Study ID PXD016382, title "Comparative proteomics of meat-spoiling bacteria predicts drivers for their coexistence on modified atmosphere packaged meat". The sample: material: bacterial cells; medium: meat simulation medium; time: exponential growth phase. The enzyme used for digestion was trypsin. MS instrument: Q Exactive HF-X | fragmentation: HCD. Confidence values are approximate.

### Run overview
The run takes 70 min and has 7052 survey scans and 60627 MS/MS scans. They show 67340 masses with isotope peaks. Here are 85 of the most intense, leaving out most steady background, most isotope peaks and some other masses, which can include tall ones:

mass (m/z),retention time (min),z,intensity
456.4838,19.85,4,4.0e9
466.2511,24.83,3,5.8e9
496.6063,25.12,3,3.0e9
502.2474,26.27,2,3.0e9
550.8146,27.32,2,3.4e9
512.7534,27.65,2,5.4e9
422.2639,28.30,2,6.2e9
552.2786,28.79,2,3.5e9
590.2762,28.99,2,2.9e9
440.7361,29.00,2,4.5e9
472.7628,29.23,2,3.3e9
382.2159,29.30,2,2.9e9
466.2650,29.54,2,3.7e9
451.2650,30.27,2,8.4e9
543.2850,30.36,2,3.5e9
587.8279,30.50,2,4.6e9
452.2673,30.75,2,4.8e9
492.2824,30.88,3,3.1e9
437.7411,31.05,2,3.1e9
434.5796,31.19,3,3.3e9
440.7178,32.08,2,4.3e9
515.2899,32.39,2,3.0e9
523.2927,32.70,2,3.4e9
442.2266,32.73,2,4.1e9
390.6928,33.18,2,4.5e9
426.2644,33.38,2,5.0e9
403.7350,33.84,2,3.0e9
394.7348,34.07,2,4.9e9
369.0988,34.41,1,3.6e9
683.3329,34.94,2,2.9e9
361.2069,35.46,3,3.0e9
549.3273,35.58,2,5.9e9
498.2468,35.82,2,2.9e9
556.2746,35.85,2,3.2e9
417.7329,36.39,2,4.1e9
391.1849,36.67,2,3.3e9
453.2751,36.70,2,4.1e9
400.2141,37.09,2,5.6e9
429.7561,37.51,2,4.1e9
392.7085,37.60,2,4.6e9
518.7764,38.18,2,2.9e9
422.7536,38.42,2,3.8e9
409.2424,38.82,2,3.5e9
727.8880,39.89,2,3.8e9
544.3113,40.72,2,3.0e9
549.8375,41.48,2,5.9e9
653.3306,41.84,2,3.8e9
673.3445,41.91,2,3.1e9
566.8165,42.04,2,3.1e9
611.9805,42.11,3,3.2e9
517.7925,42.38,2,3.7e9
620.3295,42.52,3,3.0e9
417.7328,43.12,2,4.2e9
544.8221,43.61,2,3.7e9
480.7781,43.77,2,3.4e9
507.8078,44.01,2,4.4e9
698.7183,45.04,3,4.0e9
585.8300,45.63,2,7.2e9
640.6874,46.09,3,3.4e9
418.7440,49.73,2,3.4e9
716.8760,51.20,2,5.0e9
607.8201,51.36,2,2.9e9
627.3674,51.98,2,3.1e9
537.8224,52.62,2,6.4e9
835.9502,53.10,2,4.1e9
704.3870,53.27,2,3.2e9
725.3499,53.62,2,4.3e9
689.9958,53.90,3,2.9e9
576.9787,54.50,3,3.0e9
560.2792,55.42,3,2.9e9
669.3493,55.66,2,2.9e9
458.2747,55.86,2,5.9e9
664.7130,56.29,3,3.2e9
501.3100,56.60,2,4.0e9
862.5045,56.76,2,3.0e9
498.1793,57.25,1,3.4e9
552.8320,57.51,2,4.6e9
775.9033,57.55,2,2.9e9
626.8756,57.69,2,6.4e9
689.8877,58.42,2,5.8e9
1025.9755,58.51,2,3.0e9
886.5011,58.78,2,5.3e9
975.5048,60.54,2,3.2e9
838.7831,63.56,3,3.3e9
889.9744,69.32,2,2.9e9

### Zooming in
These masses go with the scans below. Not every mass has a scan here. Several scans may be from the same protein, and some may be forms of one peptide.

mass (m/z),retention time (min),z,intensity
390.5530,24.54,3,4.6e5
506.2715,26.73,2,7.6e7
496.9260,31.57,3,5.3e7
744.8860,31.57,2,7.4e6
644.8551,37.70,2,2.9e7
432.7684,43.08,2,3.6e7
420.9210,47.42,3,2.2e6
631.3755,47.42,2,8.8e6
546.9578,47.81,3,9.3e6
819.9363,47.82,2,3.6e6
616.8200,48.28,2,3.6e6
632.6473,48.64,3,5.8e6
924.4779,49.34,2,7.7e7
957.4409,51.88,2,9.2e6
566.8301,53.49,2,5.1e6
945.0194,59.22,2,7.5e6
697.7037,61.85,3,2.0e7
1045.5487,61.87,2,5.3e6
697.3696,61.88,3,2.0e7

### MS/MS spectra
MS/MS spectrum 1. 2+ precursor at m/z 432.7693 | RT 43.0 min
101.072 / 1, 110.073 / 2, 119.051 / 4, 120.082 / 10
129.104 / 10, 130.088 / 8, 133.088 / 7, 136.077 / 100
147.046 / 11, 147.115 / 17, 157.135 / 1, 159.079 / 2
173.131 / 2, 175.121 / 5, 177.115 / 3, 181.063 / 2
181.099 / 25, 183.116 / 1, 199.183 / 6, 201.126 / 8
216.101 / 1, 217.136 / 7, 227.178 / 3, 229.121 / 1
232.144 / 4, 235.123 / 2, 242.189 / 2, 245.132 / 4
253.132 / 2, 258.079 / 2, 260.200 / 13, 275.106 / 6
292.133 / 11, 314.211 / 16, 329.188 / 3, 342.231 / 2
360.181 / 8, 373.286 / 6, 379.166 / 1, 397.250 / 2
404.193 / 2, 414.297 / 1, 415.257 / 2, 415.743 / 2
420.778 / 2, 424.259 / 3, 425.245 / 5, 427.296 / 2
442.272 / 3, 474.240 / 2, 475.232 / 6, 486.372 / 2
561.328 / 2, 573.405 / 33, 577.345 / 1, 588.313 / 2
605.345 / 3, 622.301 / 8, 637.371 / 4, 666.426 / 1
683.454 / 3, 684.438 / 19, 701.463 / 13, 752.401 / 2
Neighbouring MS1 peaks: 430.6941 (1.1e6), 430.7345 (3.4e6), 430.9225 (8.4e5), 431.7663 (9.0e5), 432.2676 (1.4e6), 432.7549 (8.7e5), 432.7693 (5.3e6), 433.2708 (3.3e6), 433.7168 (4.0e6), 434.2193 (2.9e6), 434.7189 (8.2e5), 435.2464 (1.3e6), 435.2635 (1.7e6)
Plausible peptides:
1) YQSLLIK 99%
Interpreted peaks:
101.072 immonium Q
129.104 y1-H2O
130.088 y1-NH3
136.077 immonium Y
147.115 y1
173.131 int. SL-CO
183.116 int. SL-H2O
199.183 int. LL-CO
201.126 int. SL
216.101 int. QS
227.178 int. LL
242.189 y2-H2O
260.200 y2
275.106 b2-NH3
292.133 b2
314.211 int. SLL
329.188 int. QSL
342.231 y6-H2O(2+)
373.286 y3
379.166 b3
424.259 precursor-NH3(2+)
427.296 int. SLLI
442.272 int. QSLL
474.240 b4-H2O
486.372 y4
573.405 y5
588.313 b5-NH3
683.454 y6-H2O
684.438 y6-NH3
701.463 y6

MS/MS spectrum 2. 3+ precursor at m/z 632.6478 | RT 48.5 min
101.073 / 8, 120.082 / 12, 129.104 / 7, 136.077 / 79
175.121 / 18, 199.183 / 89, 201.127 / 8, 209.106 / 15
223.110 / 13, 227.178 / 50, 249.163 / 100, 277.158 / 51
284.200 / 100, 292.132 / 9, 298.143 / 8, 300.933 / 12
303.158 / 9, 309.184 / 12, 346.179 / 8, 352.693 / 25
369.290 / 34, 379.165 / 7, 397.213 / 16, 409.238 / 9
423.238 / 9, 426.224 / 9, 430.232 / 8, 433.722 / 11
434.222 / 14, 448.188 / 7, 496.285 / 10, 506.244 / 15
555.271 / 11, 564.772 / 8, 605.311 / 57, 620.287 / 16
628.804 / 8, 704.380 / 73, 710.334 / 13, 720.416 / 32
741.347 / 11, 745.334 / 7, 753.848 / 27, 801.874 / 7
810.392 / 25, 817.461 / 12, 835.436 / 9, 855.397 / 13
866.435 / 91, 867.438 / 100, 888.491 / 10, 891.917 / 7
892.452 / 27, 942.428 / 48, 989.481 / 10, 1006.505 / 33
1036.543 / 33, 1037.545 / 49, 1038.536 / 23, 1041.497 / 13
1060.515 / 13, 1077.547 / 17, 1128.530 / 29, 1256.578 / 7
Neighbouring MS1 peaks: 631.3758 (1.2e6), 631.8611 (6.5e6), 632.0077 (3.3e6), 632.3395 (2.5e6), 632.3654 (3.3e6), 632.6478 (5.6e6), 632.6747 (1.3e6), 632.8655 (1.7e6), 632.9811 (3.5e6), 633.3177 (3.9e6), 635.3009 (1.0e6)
Plausible peptides:
1) IYISYQSVSNWENHR 99%
Interpreted peaks:
101.073 immonium Q
136.077 immonium Y
175.121 y1
249.163 a2
277.158 b2
379.165 int. SYQ
426.224 y3
555.271 y4
564.772 y9(2+)
620.287 y10-NH3(2+)
628.804 y10(2+)
710.334 y11(2+)
741.347 y5
745.334 y12-NH3(2+)
753.848 y12(2+)
801.874 y13-NH3(2+)
810.392 y13(2+)
855.397 y6
891.917 y14(2+)
942.428 y7
1041.497 y8
1128.530 y9
1256.578 y10
Probable second peptide in the scan: IIGLPGDTVSYK, charge 2, m/z 631.86; its peaks: b2 227.178, b3 284.200, y3 397.213, y4 496.285, y8 866.435, y10 1036.543

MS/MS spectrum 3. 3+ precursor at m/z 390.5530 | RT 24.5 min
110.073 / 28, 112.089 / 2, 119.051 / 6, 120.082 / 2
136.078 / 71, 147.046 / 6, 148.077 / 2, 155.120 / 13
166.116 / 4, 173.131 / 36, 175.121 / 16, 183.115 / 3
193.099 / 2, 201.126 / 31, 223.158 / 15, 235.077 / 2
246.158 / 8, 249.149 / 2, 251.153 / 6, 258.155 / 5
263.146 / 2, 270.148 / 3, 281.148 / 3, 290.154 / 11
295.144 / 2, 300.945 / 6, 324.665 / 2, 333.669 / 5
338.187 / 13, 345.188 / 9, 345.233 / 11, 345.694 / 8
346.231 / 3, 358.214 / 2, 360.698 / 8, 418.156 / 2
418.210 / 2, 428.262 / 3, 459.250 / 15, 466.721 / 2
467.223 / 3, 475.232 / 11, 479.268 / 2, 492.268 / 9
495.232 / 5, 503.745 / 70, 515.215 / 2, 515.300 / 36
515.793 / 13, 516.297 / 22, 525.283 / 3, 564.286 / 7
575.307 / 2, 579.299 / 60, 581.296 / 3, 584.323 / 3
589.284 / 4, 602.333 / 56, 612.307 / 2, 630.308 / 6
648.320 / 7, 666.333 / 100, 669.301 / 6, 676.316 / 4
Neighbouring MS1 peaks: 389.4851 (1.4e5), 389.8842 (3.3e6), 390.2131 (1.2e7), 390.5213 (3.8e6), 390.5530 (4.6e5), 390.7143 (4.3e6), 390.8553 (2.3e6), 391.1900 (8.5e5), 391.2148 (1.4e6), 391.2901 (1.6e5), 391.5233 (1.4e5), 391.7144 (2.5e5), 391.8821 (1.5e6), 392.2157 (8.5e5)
Plausible peptides:
1) HILDQTERR isolated at M+2 45%
Interpreted peaks:
110.073 immonium H
112.089 immonium R-NH3
166.116 y2(2+)
175.121 y1
223.158 a2
251.153 b2
346.231 b3-H2O
459.250 y7(2+)
479.268 b4
515.793 y8(2+)
516.297 y8(2+) iso1
584.323 precursor(2+)

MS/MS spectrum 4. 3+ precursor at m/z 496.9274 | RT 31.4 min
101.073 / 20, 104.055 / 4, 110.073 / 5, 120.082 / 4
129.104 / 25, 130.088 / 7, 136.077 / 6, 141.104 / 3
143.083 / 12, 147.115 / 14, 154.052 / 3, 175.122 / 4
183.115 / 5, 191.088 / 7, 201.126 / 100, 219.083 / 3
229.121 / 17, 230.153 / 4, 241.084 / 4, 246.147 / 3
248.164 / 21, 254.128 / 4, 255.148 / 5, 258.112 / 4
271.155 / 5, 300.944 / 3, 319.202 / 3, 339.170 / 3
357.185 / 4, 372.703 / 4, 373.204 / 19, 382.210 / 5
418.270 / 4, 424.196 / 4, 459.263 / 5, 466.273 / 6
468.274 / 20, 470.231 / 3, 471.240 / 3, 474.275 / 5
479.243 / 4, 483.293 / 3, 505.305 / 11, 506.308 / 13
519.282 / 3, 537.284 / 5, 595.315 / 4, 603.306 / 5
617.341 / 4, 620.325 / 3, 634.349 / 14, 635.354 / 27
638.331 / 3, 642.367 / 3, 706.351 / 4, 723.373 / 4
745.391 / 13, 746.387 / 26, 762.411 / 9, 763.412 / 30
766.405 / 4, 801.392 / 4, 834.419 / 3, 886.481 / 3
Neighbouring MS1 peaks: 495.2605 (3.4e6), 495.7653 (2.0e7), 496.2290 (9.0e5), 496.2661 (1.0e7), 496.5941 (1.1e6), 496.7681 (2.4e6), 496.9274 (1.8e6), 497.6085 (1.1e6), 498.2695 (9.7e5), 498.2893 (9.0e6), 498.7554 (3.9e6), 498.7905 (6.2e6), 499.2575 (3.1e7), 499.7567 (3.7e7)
Plausible peptides:
1) TAHNLTQQEFATK 99%
Interpreted peaks:
101.073 immonium Q
110.073 immonium H
120.082 immonium F
129.104 y1-H2O
130.088 y1-NH3
147.115 y1
230.153 y2-H2O
248.164 y2
319.202 y3
424.196 b4
466.273 y4
519.282 b5-H2O
537.284 b5
595.315 y5
620.325 b6-H2O
638.331 b6
706.351 y6-NH3
723.373 y6
766.405 b7
834.419 y7-NH3
Probable second peptide in the scan: DLQESGITK, charge 2, m/z 495.76; its peaks: b2 229.121, y4 418.270, y5 505.305, y6 634.349, y7 762.411

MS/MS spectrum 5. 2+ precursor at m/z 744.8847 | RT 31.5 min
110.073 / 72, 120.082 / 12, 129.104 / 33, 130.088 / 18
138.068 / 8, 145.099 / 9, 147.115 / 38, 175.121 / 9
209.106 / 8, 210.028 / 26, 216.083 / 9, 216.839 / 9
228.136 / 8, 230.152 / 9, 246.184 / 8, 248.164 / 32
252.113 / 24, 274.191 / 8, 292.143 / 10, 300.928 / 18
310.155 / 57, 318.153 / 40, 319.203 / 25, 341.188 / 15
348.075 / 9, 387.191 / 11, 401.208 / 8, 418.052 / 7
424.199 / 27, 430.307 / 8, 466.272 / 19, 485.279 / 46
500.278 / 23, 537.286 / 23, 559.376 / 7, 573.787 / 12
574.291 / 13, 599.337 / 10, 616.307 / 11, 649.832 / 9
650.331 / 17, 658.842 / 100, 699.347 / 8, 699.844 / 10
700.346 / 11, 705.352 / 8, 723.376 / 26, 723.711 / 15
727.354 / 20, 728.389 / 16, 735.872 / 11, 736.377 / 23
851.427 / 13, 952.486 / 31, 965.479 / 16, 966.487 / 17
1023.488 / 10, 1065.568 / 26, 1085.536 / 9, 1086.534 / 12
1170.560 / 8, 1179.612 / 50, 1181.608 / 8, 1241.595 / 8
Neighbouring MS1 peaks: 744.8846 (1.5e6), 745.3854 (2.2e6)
Same neutral mass as scan 4, at another charge and at about the same time. Recurring here: scan 4's b4, b5, y1, y2, y3, y4 and y6.
Plausible peptides:
1) TAHNLTQQEFATK 99%
Interpreted peaks:
110.073 immonium H
120.082 immonium F
129.104 y1-H2O
130.088 y1-NH3
145.099 a2
147.115 y1
209.106 int. AH
228.136 int. NL
230.152 y2-H2O
248.164 y2
252.113 int. HN
292.143 b3-H2O
310.155 b3
319.203 y3
424.199 b4
466.272 y4
537.286 b5
649.832 y11-H2O(2+)
650.331 y11-NH3(2+)
658.842 y11(2+)
723.376 y6
735.872 precursor-H2O(2+)
736.377 precursor-NH3(2+)
851.427 y7
952.486 y8
1023.488 b9
1065.568 y9
1170.560 b10
1179.612 y10
1241.595 b11

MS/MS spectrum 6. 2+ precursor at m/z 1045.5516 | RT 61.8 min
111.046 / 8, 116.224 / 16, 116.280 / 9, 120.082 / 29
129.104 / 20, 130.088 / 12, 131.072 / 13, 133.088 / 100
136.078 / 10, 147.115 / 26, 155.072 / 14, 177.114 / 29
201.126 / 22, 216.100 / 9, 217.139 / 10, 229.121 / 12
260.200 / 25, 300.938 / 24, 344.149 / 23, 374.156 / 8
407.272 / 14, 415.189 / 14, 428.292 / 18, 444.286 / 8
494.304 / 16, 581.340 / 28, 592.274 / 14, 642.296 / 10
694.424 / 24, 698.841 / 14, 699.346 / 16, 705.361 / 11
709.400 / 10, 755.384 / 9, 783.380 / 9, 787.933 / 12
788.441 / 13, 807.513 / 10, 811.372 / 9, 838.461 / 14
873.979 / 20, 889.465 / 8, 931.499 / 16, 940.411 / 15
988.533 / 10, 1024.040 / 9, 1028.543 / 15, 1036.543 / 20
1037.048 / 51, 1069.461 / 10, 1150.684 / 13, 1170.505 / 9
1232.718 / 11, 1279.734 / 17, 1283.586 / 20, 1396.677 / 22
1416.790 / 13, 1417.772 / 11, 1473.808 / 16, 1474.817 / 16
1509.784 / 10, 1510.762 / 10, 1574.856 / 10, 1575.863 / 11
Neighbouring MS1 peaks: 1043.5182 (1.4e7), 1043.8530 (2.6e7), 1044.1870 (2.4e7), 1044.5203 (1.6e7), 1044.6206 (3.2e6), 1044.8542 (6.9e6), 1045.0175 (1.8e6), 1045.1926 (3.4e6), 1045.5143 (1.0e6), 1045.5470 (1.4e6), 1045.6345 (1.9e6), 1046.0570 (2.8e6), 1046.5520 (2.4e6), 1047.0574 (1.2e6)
Plausible peptides:
1) DIDATTGHEETLILSSFLK 99%
Interpreted peaks:
120.082 immonium F
129.104 y1-H2O
130.088 y1-NH3
147.115 y1
201.126 a2
229.121 b2
260.200 y2
344.149 b3
407.272 y3
415.189 b4
494.304 y4
581.340 y5
642.296 b12(2+)
694.424 y6
698.841 b13(2+)
699.346 b13(2+) iso1
755.384 b14(2+)
787.933 y14(2+)
788.441 y14(2+) iso1
807.513 y7
811.372 b8
838.461 y15(2+)
873.979 y16(2+)
931.499 y17(2+)
940.411 b9
1036.543 precursor-H2O(2+)
1037.048 precursor-NH3(2+)
1069.461 b10
1150.684 y10
1170.505 b11
1279.734 y11
1283.586 b12
1396.677 b13
1416.790 y12
1473.808 y13
1474.817 y13 iso1
1509.784 b14
1574.856 y14
1575.863 y14 iso1

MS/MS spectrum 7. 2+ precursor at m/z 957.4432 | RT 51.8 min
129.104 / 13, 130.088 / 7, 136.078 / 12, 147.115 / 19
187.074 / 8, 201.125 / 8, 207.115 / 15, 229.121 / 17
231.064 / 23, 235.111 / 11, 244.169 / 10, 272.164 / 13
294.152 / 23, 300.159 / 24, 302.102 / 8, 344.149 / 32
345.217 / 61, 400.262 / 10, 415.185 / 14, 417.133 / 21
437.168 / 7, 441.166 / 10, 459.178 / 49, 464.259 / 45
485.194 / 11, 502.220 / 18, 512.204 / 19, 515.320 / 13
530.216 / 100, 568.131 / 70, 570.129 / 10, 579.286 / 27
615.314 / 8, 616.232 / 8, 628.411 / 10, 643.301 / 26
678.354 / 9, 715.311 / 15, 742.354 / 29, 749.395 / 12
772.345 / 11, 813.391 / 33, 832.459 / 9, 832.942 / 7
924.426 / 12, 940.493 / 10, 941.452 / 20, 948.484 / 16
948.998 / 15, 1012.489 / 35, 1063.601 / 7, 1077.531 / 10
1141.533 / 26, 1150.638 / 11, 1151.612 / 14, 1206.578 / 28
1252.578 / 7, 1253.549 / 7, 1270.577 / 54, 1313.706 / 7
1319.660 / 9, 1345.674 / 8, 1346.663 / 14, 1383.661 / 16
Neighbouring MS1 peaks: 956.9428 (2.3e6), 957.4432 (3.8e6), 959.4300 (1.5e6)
Plausible peptides: none found

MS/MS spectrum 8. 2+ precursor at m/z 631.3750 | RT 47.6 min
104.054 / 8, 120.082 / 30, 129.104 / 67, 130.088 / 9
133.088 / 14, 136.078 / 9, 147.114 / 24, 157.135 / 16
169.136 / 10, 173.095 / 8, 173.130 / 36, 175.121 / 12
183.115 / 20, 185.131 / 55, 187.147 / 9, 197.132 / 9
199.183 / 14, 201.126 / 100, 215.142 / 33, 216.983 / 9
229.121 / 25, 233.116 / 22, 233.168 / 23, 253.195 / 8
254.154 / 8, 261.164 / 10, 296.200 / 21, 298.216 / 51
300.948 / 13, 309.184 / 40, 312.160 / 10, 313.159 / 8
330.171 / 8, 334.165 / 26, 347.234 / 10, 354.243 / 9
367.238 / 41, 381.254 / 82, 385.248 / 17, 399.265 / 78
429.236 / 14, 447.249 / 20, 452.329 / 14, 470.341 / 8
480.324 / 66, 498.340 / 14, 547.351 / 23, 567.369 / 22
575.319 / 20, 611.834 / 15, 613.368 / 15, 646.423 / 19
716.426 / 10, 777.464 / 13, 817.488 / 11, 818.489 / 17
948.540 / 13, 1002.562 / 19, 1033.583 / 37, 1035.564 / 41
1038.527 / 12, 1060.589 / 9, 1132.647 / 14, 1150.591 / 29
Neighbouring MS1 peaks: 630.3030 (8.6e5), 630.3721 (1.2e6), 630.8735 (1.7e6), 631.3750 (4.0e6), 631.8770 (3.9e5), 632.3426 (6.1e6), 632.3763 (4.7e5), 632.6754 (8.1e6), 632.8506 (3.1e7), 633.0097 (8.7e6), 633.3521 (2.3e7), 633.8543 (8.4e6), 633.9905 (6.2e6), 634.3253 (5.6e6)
Plausible peptides:
1) KVGFIEEGILR isolated at M+1 40%
Interpreted peaks:
120.082 immonium F
175.121 y1
1033.583 y9
1132.647 y10

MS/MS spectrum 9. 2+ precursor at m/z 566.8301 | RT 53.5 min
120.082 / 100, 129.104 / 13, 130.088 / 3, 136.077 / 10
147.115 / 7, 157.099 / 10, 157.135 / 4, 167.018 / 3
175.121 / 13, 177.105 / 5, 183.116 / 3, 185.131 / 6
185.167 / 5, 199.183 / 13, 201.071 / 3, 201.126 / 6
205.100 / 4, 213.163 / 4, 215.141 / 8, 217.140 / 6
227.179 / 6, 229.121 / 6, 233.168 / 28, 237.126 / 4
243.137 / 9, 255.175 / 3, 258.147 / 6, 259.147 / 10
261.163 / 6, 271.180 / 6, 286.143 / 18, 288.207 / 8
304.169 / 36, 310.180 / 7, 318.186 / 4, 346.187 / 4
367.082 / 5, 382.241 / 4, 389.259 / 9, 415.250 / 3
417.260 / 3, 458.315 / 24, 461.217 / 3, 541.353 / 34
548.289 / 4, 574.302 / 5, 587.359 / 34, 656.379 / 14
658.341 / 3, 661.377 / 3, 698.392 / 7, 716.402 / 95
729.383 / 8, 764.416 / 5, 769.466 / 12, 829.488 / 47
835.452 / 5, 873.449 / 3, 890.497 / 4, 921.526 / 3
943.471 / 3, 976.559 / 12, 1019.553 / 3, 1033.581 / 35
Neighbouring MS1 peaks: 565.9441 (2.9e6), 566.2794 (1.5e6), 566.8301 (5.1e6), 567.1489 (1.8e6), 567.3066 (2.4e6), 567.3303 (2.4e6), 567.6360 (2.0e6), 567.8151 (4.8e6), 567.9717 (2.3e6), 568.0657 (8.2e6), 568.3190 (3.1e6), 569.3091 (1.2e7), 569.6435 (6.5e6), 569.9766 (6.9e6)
Plausible peptides:
1) VGFIEEGILR 99%
Interpreted peaks:
120.082 immonium F
129.104 a2
157.099 b2
175.121 y1
177.105 int. GF-CO
199.183 int. IL-CO
205.100 int. GF
215.141 int. IE-CO
227.179 int. IL
233.168 int. FI-CO
243.137 int. IE
261.163 int. FI
271.180 y2-NH3
288.207 y2
304.169 b3
318.186 int. GFI
389.259 a4
415.250 y7(2+)
417.260 b4
458.315 y4
587.359 y5
698.392 y6-H2O
716.402 y6
829.488 y7
976.559 y8
1033.581 y9
Probable second peptide in the scan: RMLQEAVDALIDNGR, charge 3, m/z 567.64; its peaks: y3 346.187, y4 461.217, y5 574.302, b5 658.341, b6 729.383, y8 873.449

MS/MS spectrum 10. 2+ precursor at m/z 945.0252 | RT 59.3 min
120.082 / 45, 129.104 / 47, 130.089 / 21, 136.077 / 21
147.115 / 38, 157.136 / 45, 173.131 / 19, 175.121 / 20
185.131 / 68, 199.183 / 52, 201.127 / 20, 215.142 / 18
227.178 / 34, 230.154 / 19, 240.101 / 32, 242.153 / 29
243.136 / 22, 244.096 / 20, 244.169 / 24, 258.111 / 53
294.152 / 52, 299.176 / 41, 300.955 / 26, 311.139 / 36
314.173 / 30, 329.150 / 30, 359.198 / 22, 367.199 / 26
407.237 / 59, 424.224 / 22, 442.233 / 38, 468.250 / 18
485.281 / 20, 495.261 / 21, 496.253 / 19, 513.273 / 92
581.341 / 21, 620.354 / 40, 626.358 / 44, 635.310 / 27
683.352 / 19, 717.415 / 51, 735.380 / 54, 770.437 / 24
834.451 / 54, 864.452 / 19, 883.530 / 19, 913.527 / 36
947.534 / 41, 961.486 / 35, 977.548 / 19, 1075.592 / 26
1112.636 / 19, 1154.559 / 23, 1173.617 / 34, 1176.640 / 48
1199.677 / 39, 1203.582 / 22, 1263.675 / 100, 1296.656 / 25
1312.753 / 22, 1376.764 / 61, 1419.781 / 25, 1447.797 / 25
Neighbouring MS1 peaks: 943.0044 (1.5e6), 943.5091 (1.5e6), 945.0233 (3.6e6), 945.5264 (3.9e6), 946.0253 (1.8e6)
Plausible peptides:
1) ALEQALSTQIVDNVLM(+15.99)K 90%
Interpreted peaks:
129.104 y1-H2O
130.089 y1-NH3
147.115 y1
157.136 a2
173.131 int. LS-CO
185.131 b2
201.127 int. LS
215.142 int. LE-CO
230.154 y2-CH4SO
240.101 int. EQ-H2O
242.153 int. QI
243.136 int. LE
258.111 int. EQ
294.152 y2
311.139 int. EQA-H2O
314.173 b3
329.150 int. EQA
407.237 y3
424.224 b4-H2O
442.233 b4
485.281 a5
495.261 b5-H2O
513.273 b5
620.354 y5
626.358 b6
735.380 y6
834.451 y7
883.530 y8-CH4SO
947.534 y8
1075.592 y9
1112.636 y10-CH4SO
1176.640 y10
1199.677 y11-CH4SO
1263.675 y11
1376.764 y12
1447.797 y13

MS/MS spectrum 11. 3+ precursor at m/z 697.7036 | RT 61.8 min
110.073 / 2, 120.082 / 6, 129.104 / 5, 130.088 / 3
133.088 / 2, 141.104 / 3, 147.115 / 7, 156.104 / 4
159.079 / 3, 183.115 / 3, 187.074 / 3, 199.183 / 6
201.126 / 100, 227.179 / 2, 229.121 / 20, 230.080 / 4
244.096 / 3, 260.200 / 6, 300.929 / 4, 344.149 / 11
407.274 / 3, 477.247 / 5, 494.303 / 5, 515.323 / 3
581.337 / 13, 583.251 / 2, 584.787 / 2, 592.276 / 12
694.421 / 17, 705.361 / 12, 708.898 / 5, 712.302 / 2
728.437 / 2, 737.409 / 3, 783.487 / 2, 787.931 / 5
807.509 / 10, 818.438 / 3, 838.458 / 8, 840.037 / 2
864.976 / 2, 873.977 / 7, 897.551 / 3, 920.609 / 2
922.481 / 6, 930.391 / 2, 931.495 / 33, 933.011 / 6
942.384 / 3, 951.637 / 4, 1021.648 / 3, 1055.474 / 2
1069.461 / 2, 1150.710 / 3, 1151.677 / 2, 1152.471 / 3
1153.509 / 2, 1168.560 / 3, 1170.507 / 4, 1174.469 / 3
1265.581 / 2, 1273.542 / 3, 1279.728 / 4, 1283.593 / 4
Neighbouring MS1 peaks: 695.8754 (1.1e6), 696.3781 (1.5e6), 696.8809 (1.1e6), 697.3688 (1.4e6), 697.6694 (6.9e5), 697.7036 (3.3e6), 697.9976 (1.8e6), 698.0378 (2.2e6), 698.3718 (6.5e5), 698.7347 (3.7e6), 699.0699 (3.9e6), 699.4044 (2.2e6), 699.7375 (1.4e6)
Plausible peptides:
1) DIDATTGHEETLILSSFLK isolated at M+1 99%
Interpreted peaks:
110.073 immonium H
120.082 immonium F
129.104 y1-H2O
130.088 y1-NH3
147.115 y1
159.079 int. TG
187.074 int. DA
199.183 int. LI-CO
201.126 a2
227.179 int. LI
229.121 b2
260.200 y2
344.149 b3
407.274 y3
494.303 y4
581.337 y5
694.421 y6
708.898 y12(2+)
737.409 y13(2+)
787.931 y14(2+)
807.509 y7
838.458 y15(2+)
864.976 y16-H2O(2+)
873.977 y16(2+)
922.481 y17-H2O(2+)
931.495 y17(2+)
1021.648 y9
1069.461 b10
1170.507 b11
1265.581 b12-H2O
1279.728 y11
1283.593 b12

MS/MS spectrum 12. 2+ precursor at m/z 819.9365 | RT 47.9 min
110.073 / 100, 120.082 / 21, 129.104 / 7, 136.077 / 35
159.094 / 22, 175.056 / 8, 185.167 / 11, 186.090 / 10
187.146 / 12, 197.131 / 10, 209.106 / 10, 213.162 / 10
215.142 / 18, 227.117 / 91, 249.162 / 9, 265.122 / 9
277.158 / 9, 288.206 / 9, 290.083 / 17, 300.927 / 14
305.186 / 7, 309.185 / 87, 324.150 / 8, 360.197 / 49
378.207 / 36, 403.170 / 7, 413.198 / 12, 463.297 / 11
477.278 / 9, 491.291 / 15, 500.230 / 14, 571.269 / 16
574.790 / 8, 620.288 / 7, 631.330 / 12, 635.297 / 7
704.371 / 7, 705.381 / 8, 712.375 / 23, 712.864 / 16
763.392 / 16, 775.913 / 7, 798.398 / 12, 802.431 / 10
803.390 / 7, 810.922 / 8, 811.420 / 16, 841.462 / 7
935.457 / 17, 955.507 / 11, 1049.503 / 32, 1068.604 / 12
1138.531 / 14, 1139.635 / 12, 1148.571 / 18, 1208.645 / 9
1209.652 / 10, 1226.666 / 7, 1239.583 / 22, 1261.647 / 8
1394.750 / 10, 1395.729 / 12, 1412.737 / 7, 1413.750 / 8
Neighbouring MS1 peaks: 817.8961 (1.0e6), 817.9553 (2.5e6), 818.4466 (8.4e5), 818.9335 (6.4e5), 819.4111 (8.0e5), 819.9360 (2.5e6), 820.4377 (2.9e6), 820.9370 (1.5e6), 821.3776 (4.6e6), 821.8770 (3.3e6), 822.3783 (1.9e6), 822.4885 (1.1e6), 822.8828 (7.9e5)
Plausible peptides:
1) ITYLVNHNIASWHA 99%
Interpreted peaks:
110.073 immonium H
136.077 immonium Y
159.094 immonium W
185.167 int. LV-CO
187.146 a2
197.131 b2-H2O
209.106 y2-H2O
213.162 int. LV
215.142 b2
227.117 y2
249.162 int. YL-CO
265.122 int. TY
277.158 int. YL
324.150 int. WH
360.197 b3-H2O
378.207 b3
413.198 y3
463.297 a4
477.278 int. TYLV
491.291 b4
500.230 y4
571.269 y5
574.790 y10(2+)
631.330 y11(2+)
712.864 y12(2+)
763.392 y13(2+)
798.398 y7
810.922 precursor-H2O(2+)
811.420 precursor-NH3(2+)
841.462 b7
935.457 y8
955.507 b8
1049.503 y9
1068.604 b9
1139.635 b10
1148.571 y10
1208.645 b11-H2O
1209.652 b11-NH3
1226.666 b11
1261.647 y11
1394.750 b12-H2O
1395.729 b12-NH3
1412.737 b12
1413.750 b12 iso1

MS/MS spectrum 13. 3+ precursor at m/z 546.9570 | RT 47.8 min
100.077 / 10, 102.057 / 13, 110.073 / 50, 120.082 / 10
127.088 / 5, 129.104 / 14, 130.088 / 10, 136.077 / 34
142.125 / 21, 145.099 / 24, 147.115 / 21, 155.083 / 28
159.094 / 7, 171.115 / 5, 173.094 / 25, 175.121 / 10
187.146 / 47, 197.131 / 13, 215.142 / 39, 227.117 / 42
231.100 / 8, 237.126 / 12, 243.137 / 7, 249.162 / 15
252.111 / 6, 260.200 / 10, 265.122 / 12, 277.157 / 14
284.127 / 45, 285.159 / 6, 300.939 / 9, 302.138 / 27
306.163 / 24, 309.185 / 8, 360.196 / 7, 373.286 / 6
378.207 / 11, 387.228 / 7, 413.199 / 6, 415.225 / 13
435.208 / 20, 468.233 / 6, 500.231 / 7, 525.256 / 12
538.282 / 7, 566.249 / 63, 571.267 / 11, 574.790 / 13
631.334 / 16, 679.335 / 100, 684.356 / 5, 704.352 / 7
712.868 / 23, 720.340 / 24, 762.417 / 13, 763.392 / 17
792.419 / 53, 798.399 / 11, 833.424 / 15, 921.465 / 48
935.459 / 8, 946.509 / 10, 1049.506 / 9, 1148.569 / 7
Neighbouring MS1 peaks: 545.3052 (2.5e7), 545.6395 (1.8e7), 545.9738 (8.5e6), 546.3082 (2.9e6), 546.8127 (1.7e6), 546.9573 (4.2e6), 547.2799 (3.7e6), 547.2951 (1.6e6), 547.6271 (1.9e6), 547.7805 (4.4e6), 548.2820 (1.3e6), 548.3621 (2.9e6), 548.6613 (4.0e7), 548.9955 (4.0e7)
The same neutral mass as scan 12, at another charge and at about the same time. Shared peaks include scan 12's y7, y8, y9, y10, y10(2+), y11(2+), y12(2+) and y13(2+).
Plausible peptides:
1) ITYLVNHNIASWHA 99%
Interpreted peaks:
110.073 immonium H
136.077 immonium Y
159.094 immonium W
187.146 a2
197.131 b2-H2O
215.142 b2
227.117 y2
360.196 b3-H2O
378.207 b3
413.199 y3
468.233 y8(2+)
500.231 y4
525.256 y9(2+)
571.267 y5
574.790 y10(2+)
631.334 y11(2+)
684.356 y6
704.352 y12-NH3(2+)
712.868 y12(2+)
763.392 y13(2+)
798.399 y7
935.459 y8
1049.506 y9
1148.569 y10
Probable second peptide in the scan: ATEILMEMR, charge 2, m/z 547.28; its peaks: b2 173.094, y1 175.121, b3 302.138, y2 306.163, b4 415.225, y3 435.208, y4 566.249, y5 679.335, y6 792.419, y7 921.465

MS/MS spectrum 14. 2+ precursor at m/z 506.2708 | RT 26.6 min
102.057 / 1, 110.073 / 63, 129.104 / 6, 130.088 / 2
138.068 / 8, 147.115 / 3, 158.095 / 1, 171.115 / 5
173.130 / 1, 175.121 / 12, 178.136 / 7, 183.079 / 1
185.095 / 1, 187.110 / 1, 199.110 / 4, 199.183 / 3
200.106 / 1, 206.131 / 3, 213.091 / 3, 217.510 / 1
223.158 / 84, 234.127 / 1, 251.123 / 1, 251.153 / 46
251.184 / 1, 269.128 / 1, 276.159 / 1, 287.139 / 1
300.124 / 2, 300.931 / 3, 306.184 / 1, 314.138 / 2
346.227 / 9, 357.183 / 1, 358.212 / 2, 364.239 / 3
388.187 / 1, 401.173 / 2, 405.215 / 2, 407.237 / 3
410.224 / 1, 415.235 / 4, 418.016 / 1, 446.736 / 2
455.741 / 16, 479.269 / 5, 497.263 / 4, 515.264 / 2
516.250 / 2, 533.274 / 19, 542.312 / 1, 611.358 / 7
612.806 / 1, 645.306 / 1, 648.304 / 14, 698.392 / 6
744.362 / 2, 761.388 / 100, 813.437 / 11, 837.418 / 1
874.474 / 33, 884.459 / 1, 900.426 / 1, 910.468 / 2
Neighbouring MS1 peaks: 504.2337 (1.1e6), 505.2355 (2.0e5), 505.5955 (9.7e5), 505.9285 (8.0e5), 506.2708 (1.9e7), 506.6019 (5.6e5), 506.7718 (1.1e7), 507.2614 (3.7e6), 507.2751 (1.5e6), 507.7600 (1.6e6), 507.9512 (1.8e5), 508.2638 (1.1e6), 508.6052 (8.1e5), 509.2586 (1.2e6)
Plausible peptides:
1) HILDQTER 99%
Interpreted peaks:
102.057 immonium E
110.073 immonium H
158.095 y1-NH3
175.121 y1
223.158 a2
251.153 b2
287.139 y2-NH3
346.227 b3-H2O
357.183 int. LDQ
364.239 b3
388.187 y3-NH3
405.215 y3
479.269 b4
497.263 precursor-H2O(2+)
515.264 y4-H2O
516.250 y4-NH3
533.274 y4
648.304 y5
744.362 y6-NH3
761.388 y6
837.418 b7
874.474 y7
Probable second peptide in the scan: TPDSPVGPNK, charge 2, m/z 506.27; its peaks: y1 147.115, b2 199.110, b3 314.138, y3 358.212, b4 401.173, y4 415.235, y6 611.358, y7 698.392

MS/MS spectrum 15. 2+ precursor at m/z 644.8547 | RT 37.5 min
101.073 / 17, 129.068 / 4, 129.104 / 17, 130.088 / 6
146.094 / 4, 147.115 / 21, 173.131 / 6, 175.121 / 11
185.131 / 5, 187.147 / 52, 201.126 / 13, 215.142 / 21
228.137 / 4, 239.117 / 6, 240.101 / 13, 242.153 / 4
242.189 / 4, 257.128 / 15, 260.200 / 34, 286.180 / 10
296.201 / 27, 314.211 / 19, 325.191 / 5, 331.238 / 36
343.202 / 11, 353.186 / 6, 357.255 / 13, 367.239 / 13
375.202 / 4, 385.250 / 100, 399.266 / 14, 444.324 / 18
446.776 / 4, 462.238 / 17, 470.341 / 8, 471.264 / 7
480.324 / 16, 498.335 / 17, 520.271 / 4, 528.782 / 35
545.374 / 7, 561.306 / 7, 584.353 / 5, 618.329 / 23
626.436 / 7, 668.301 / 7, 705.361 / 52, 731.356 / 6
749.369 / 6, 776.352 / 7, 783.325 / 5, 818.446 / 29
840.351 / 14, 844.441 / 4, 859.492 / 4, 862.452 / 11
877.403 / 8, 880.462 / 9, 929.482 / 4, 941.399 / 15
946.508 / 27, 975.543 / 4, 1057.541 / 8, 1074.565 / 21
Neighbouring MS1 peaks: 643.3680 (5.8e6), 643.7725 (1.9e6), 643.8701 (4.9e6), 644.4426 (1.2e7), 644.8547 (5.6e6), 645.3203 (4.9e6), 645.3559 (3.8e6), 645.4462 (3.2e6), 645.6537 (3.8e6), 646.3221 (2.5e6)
Plausible peptides:
1) TIQQLSGVSAER 99%
Interpreted peaks:
101.073 immonium Q
175.121 y1
187.147 a2
215.142 b2
325.191 b3-H2O
343.202 b3
353.186 y7(2+)
375.202 y3
462.238 y4
471.264 b4
528.782 y10-H2O(2+)
561.306 y5
584.353 b5
618.329 y6
705.361 y7
818.446 y8
929.482 y9-NH3
946.508 y9
1057.541 y10-NH3
1074.565 y10
Probable second peptide in the scan: EQGIHTTLITGDSEM(+15.99)TGK, charge 3, m/z 645.32; its peaks: y1 147.115, y6 668.301, y7 783.325, y8 840.351, b8 880.462, y9 941.399

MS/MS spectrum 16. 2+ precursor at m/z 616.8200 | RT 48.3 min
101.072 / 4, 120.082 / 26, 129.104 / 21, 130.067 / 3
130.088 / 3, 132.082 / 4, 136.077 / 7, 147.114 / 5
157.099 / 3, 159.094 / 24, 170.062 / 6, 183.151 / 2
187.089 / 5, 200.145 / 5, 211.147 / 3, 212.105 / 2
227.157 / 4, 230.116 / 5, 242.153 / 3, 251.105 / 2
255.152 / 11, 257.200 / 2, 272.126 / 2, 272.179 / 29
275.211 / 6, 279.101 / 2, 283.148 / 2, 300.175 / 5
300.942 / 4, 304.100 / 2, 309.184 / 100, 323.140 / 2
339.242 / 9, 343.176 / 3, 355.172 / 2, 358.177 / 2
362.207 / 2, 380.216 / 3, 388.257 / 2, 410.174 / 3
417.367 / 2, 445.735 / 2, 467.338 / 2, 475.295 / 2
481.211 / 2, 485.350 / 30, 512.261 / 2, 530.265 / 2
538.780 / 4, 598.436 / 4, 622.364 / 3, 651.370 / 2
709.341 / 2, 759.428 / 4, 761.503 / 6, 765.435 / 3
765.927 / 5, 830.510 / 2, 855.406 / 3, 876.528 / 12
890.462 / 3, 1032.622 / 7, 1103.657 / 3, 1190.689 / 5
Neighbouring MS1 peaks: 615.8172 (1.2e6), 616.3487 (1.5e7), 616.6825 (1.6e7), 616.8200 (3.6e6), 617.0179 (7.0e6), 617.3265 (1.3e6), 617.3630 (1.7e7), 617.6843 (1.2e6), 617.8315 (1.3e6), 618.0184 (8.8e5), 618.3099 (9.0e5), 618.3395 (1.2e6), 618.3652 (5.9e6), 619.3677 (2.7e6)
Plausible peptides:
1) GVWMHFINTK 90%
Interpreted peaks:
120.082 immonium F
129.104 a2
130.088 y1-NH3
147.114 y1
157.099 b2
159.094 immonium W
343.176 b3
362.207 y3
380.216 y6(2+)
445.735 y7(2+)
475.295 y4
530.265 y8-NH3(2+)
538.780 y8(2+)
622.364 y5
759.428 y6
890.462 y7
Probable second peptide in the scan: WIQTQSAGVDYLPLKK, charge 3, m/z 616.35; its peaks: y2 275.211, b2 300.175, y4 485.350, y5 598.436, y6 761.503, y7 876.528, y9 1032.622, y10 1103.657, y11 1190.689

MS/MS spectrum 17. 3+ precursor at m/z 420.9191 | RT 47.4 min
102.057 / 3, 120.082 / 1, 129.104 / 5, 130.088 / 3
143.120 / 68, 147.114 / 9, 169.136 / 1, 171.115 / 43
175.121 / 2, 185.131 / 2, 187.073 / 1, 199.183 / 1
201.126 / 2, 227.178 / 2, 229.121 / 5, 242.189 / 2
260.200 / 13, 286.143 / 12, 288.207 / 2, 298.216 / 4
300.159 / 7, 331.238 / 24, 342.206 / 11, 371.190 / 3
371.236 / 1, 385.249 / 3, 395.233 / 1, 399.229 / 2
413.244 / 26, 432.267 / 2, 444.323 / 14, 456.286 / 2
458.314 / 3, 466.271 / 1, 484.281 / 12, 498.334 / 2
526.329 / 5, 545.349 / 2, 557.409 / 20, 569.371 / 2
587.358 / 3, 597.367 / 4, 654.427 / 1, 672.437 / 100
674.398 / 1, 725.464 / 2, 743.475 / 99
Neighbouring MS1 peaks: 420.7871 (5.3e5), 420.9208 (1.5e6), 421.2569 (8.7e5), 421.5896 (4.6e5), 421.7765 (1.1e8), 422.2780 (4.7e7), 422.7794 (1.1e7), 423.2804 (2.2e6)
Relative to scan 9, the neutral mass is about 128.09 Da heavier. The peaks in common include scan 9's y1, y2, y4 and y5. Shifted by that mass: scan 9's b3 to 432.267 (b4 here), b4 to 545.349 (b5 here).
Plausible peptides:
1) KVGFIEEGILR 75%
Interpreted peaks:
102.057 immonium E
120.082 immonium F
175.121 y1
288.207 y2
432.267 b4
458.314 y4
545.349 b5
587.358 y5
674.398 b6
Probable second peptide in the scan: VADLIALK, charge 2, m/z 421.78; its peaks: y1 147.114, b2 171.115, y2 260.200, b3 286.143, y3 331.238, b4 399.229, y4 444.323, y5 557.409, y6 672.437, y7 743.475

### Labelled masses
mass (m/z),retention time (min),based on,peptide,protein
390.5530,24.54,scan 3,HILDQTERR isolated at M+2 (only a guess),"GNAT family N-acetyltransferase (A0ABS7V245), if the peptide is right"
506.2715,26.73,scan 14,HILDQTER,GNAT family N-acetyltransferase (A0ABS7V245)
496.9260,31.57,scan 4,TAHNLTQQEFATK,Helix-turn-helix domain-containing protein (A0AB35FZ01)
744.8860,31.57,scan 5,TAHNLTQQEFATK,Helix-turn-helix domain-containing protein (A0AB35FZ01)
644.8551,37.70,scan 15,TIQQLSGVSAER,Helix-turn-helix domain-containing protein (A0AB35FZ01)
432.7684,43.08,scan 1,YQSLLIK,Helix-turn-helix domain-containing protein (A0AB35FZ01)
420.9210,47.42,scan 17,KVGFIEEGILR (uncertain),"GNAT family N-acetyltransferase (A0ABS7V245), if the peptide is right"
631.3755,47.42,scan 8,KVGFIEEGILR isolated at M+1 (only a guess),"GNAT family N-acetyltransferase (A0ABS7V245), if the peptide is right"
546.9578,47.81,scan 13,ITYLVNHNIASWHA,Helix-turn-helix domain-containing protein (A0AB35FZ01)
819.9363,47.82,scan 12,ITYLVNHNIASWHA,Helix-turn-helix domain-containing protein (A0AB35FZ01)
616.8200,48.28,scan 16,GVWMHFINTK,Helix-turn-helix domain-containing protein (A0AB35FZ01)
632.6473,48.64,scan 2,IYISYQSVSNWENHR,Helix-turn-helix domain-containing protein (A0AB35FZ01)
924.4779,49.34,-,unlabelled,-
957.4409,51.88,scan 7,unlabelled,-
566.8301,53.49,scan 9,VGFIEEGILR,GNAT family N-acetyltransferase (A0ABS7V245)
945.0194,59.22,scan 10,ALEQALSTQIVDNVLM(+15.99)K,Phage protein (A0AB35G167)
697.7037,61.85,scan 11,DIDATTGHEETLILSSFLK isolated at M+1,Helix-turn-helix domain-containing protein (A0AB35FZ01)
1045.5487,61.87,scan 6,DIDATTGHEETLILSSFLK,Helix-turn-helix domain-containing protein (A0AB35FZ01)
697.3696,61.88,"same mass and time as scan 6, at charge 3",DIDATTGHEETLILSSFLK,Helix-turn-helix domain-containing protein (A0AB35FZ01)

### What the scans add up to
- Scans 1, 2, 4, 5, 6, 11, 12, 13, 15 and 16: 7 peptides of Helix-turn-helix domain-containing protein (KII88_04215, A0AB35FZ01). These scans cover residues 12-39, 65-83, 97-108, 175-191 and 233-246 of its 246 residues.
- Scans 9 and 14: 2 peptides of GNAT family N-acetyltransferase (KIJ07_03240, A0ABS7V245). These scans cover residues 45-52 and 132-141 of its 165 residues. Scans 3, 8 and 17 may belong here too.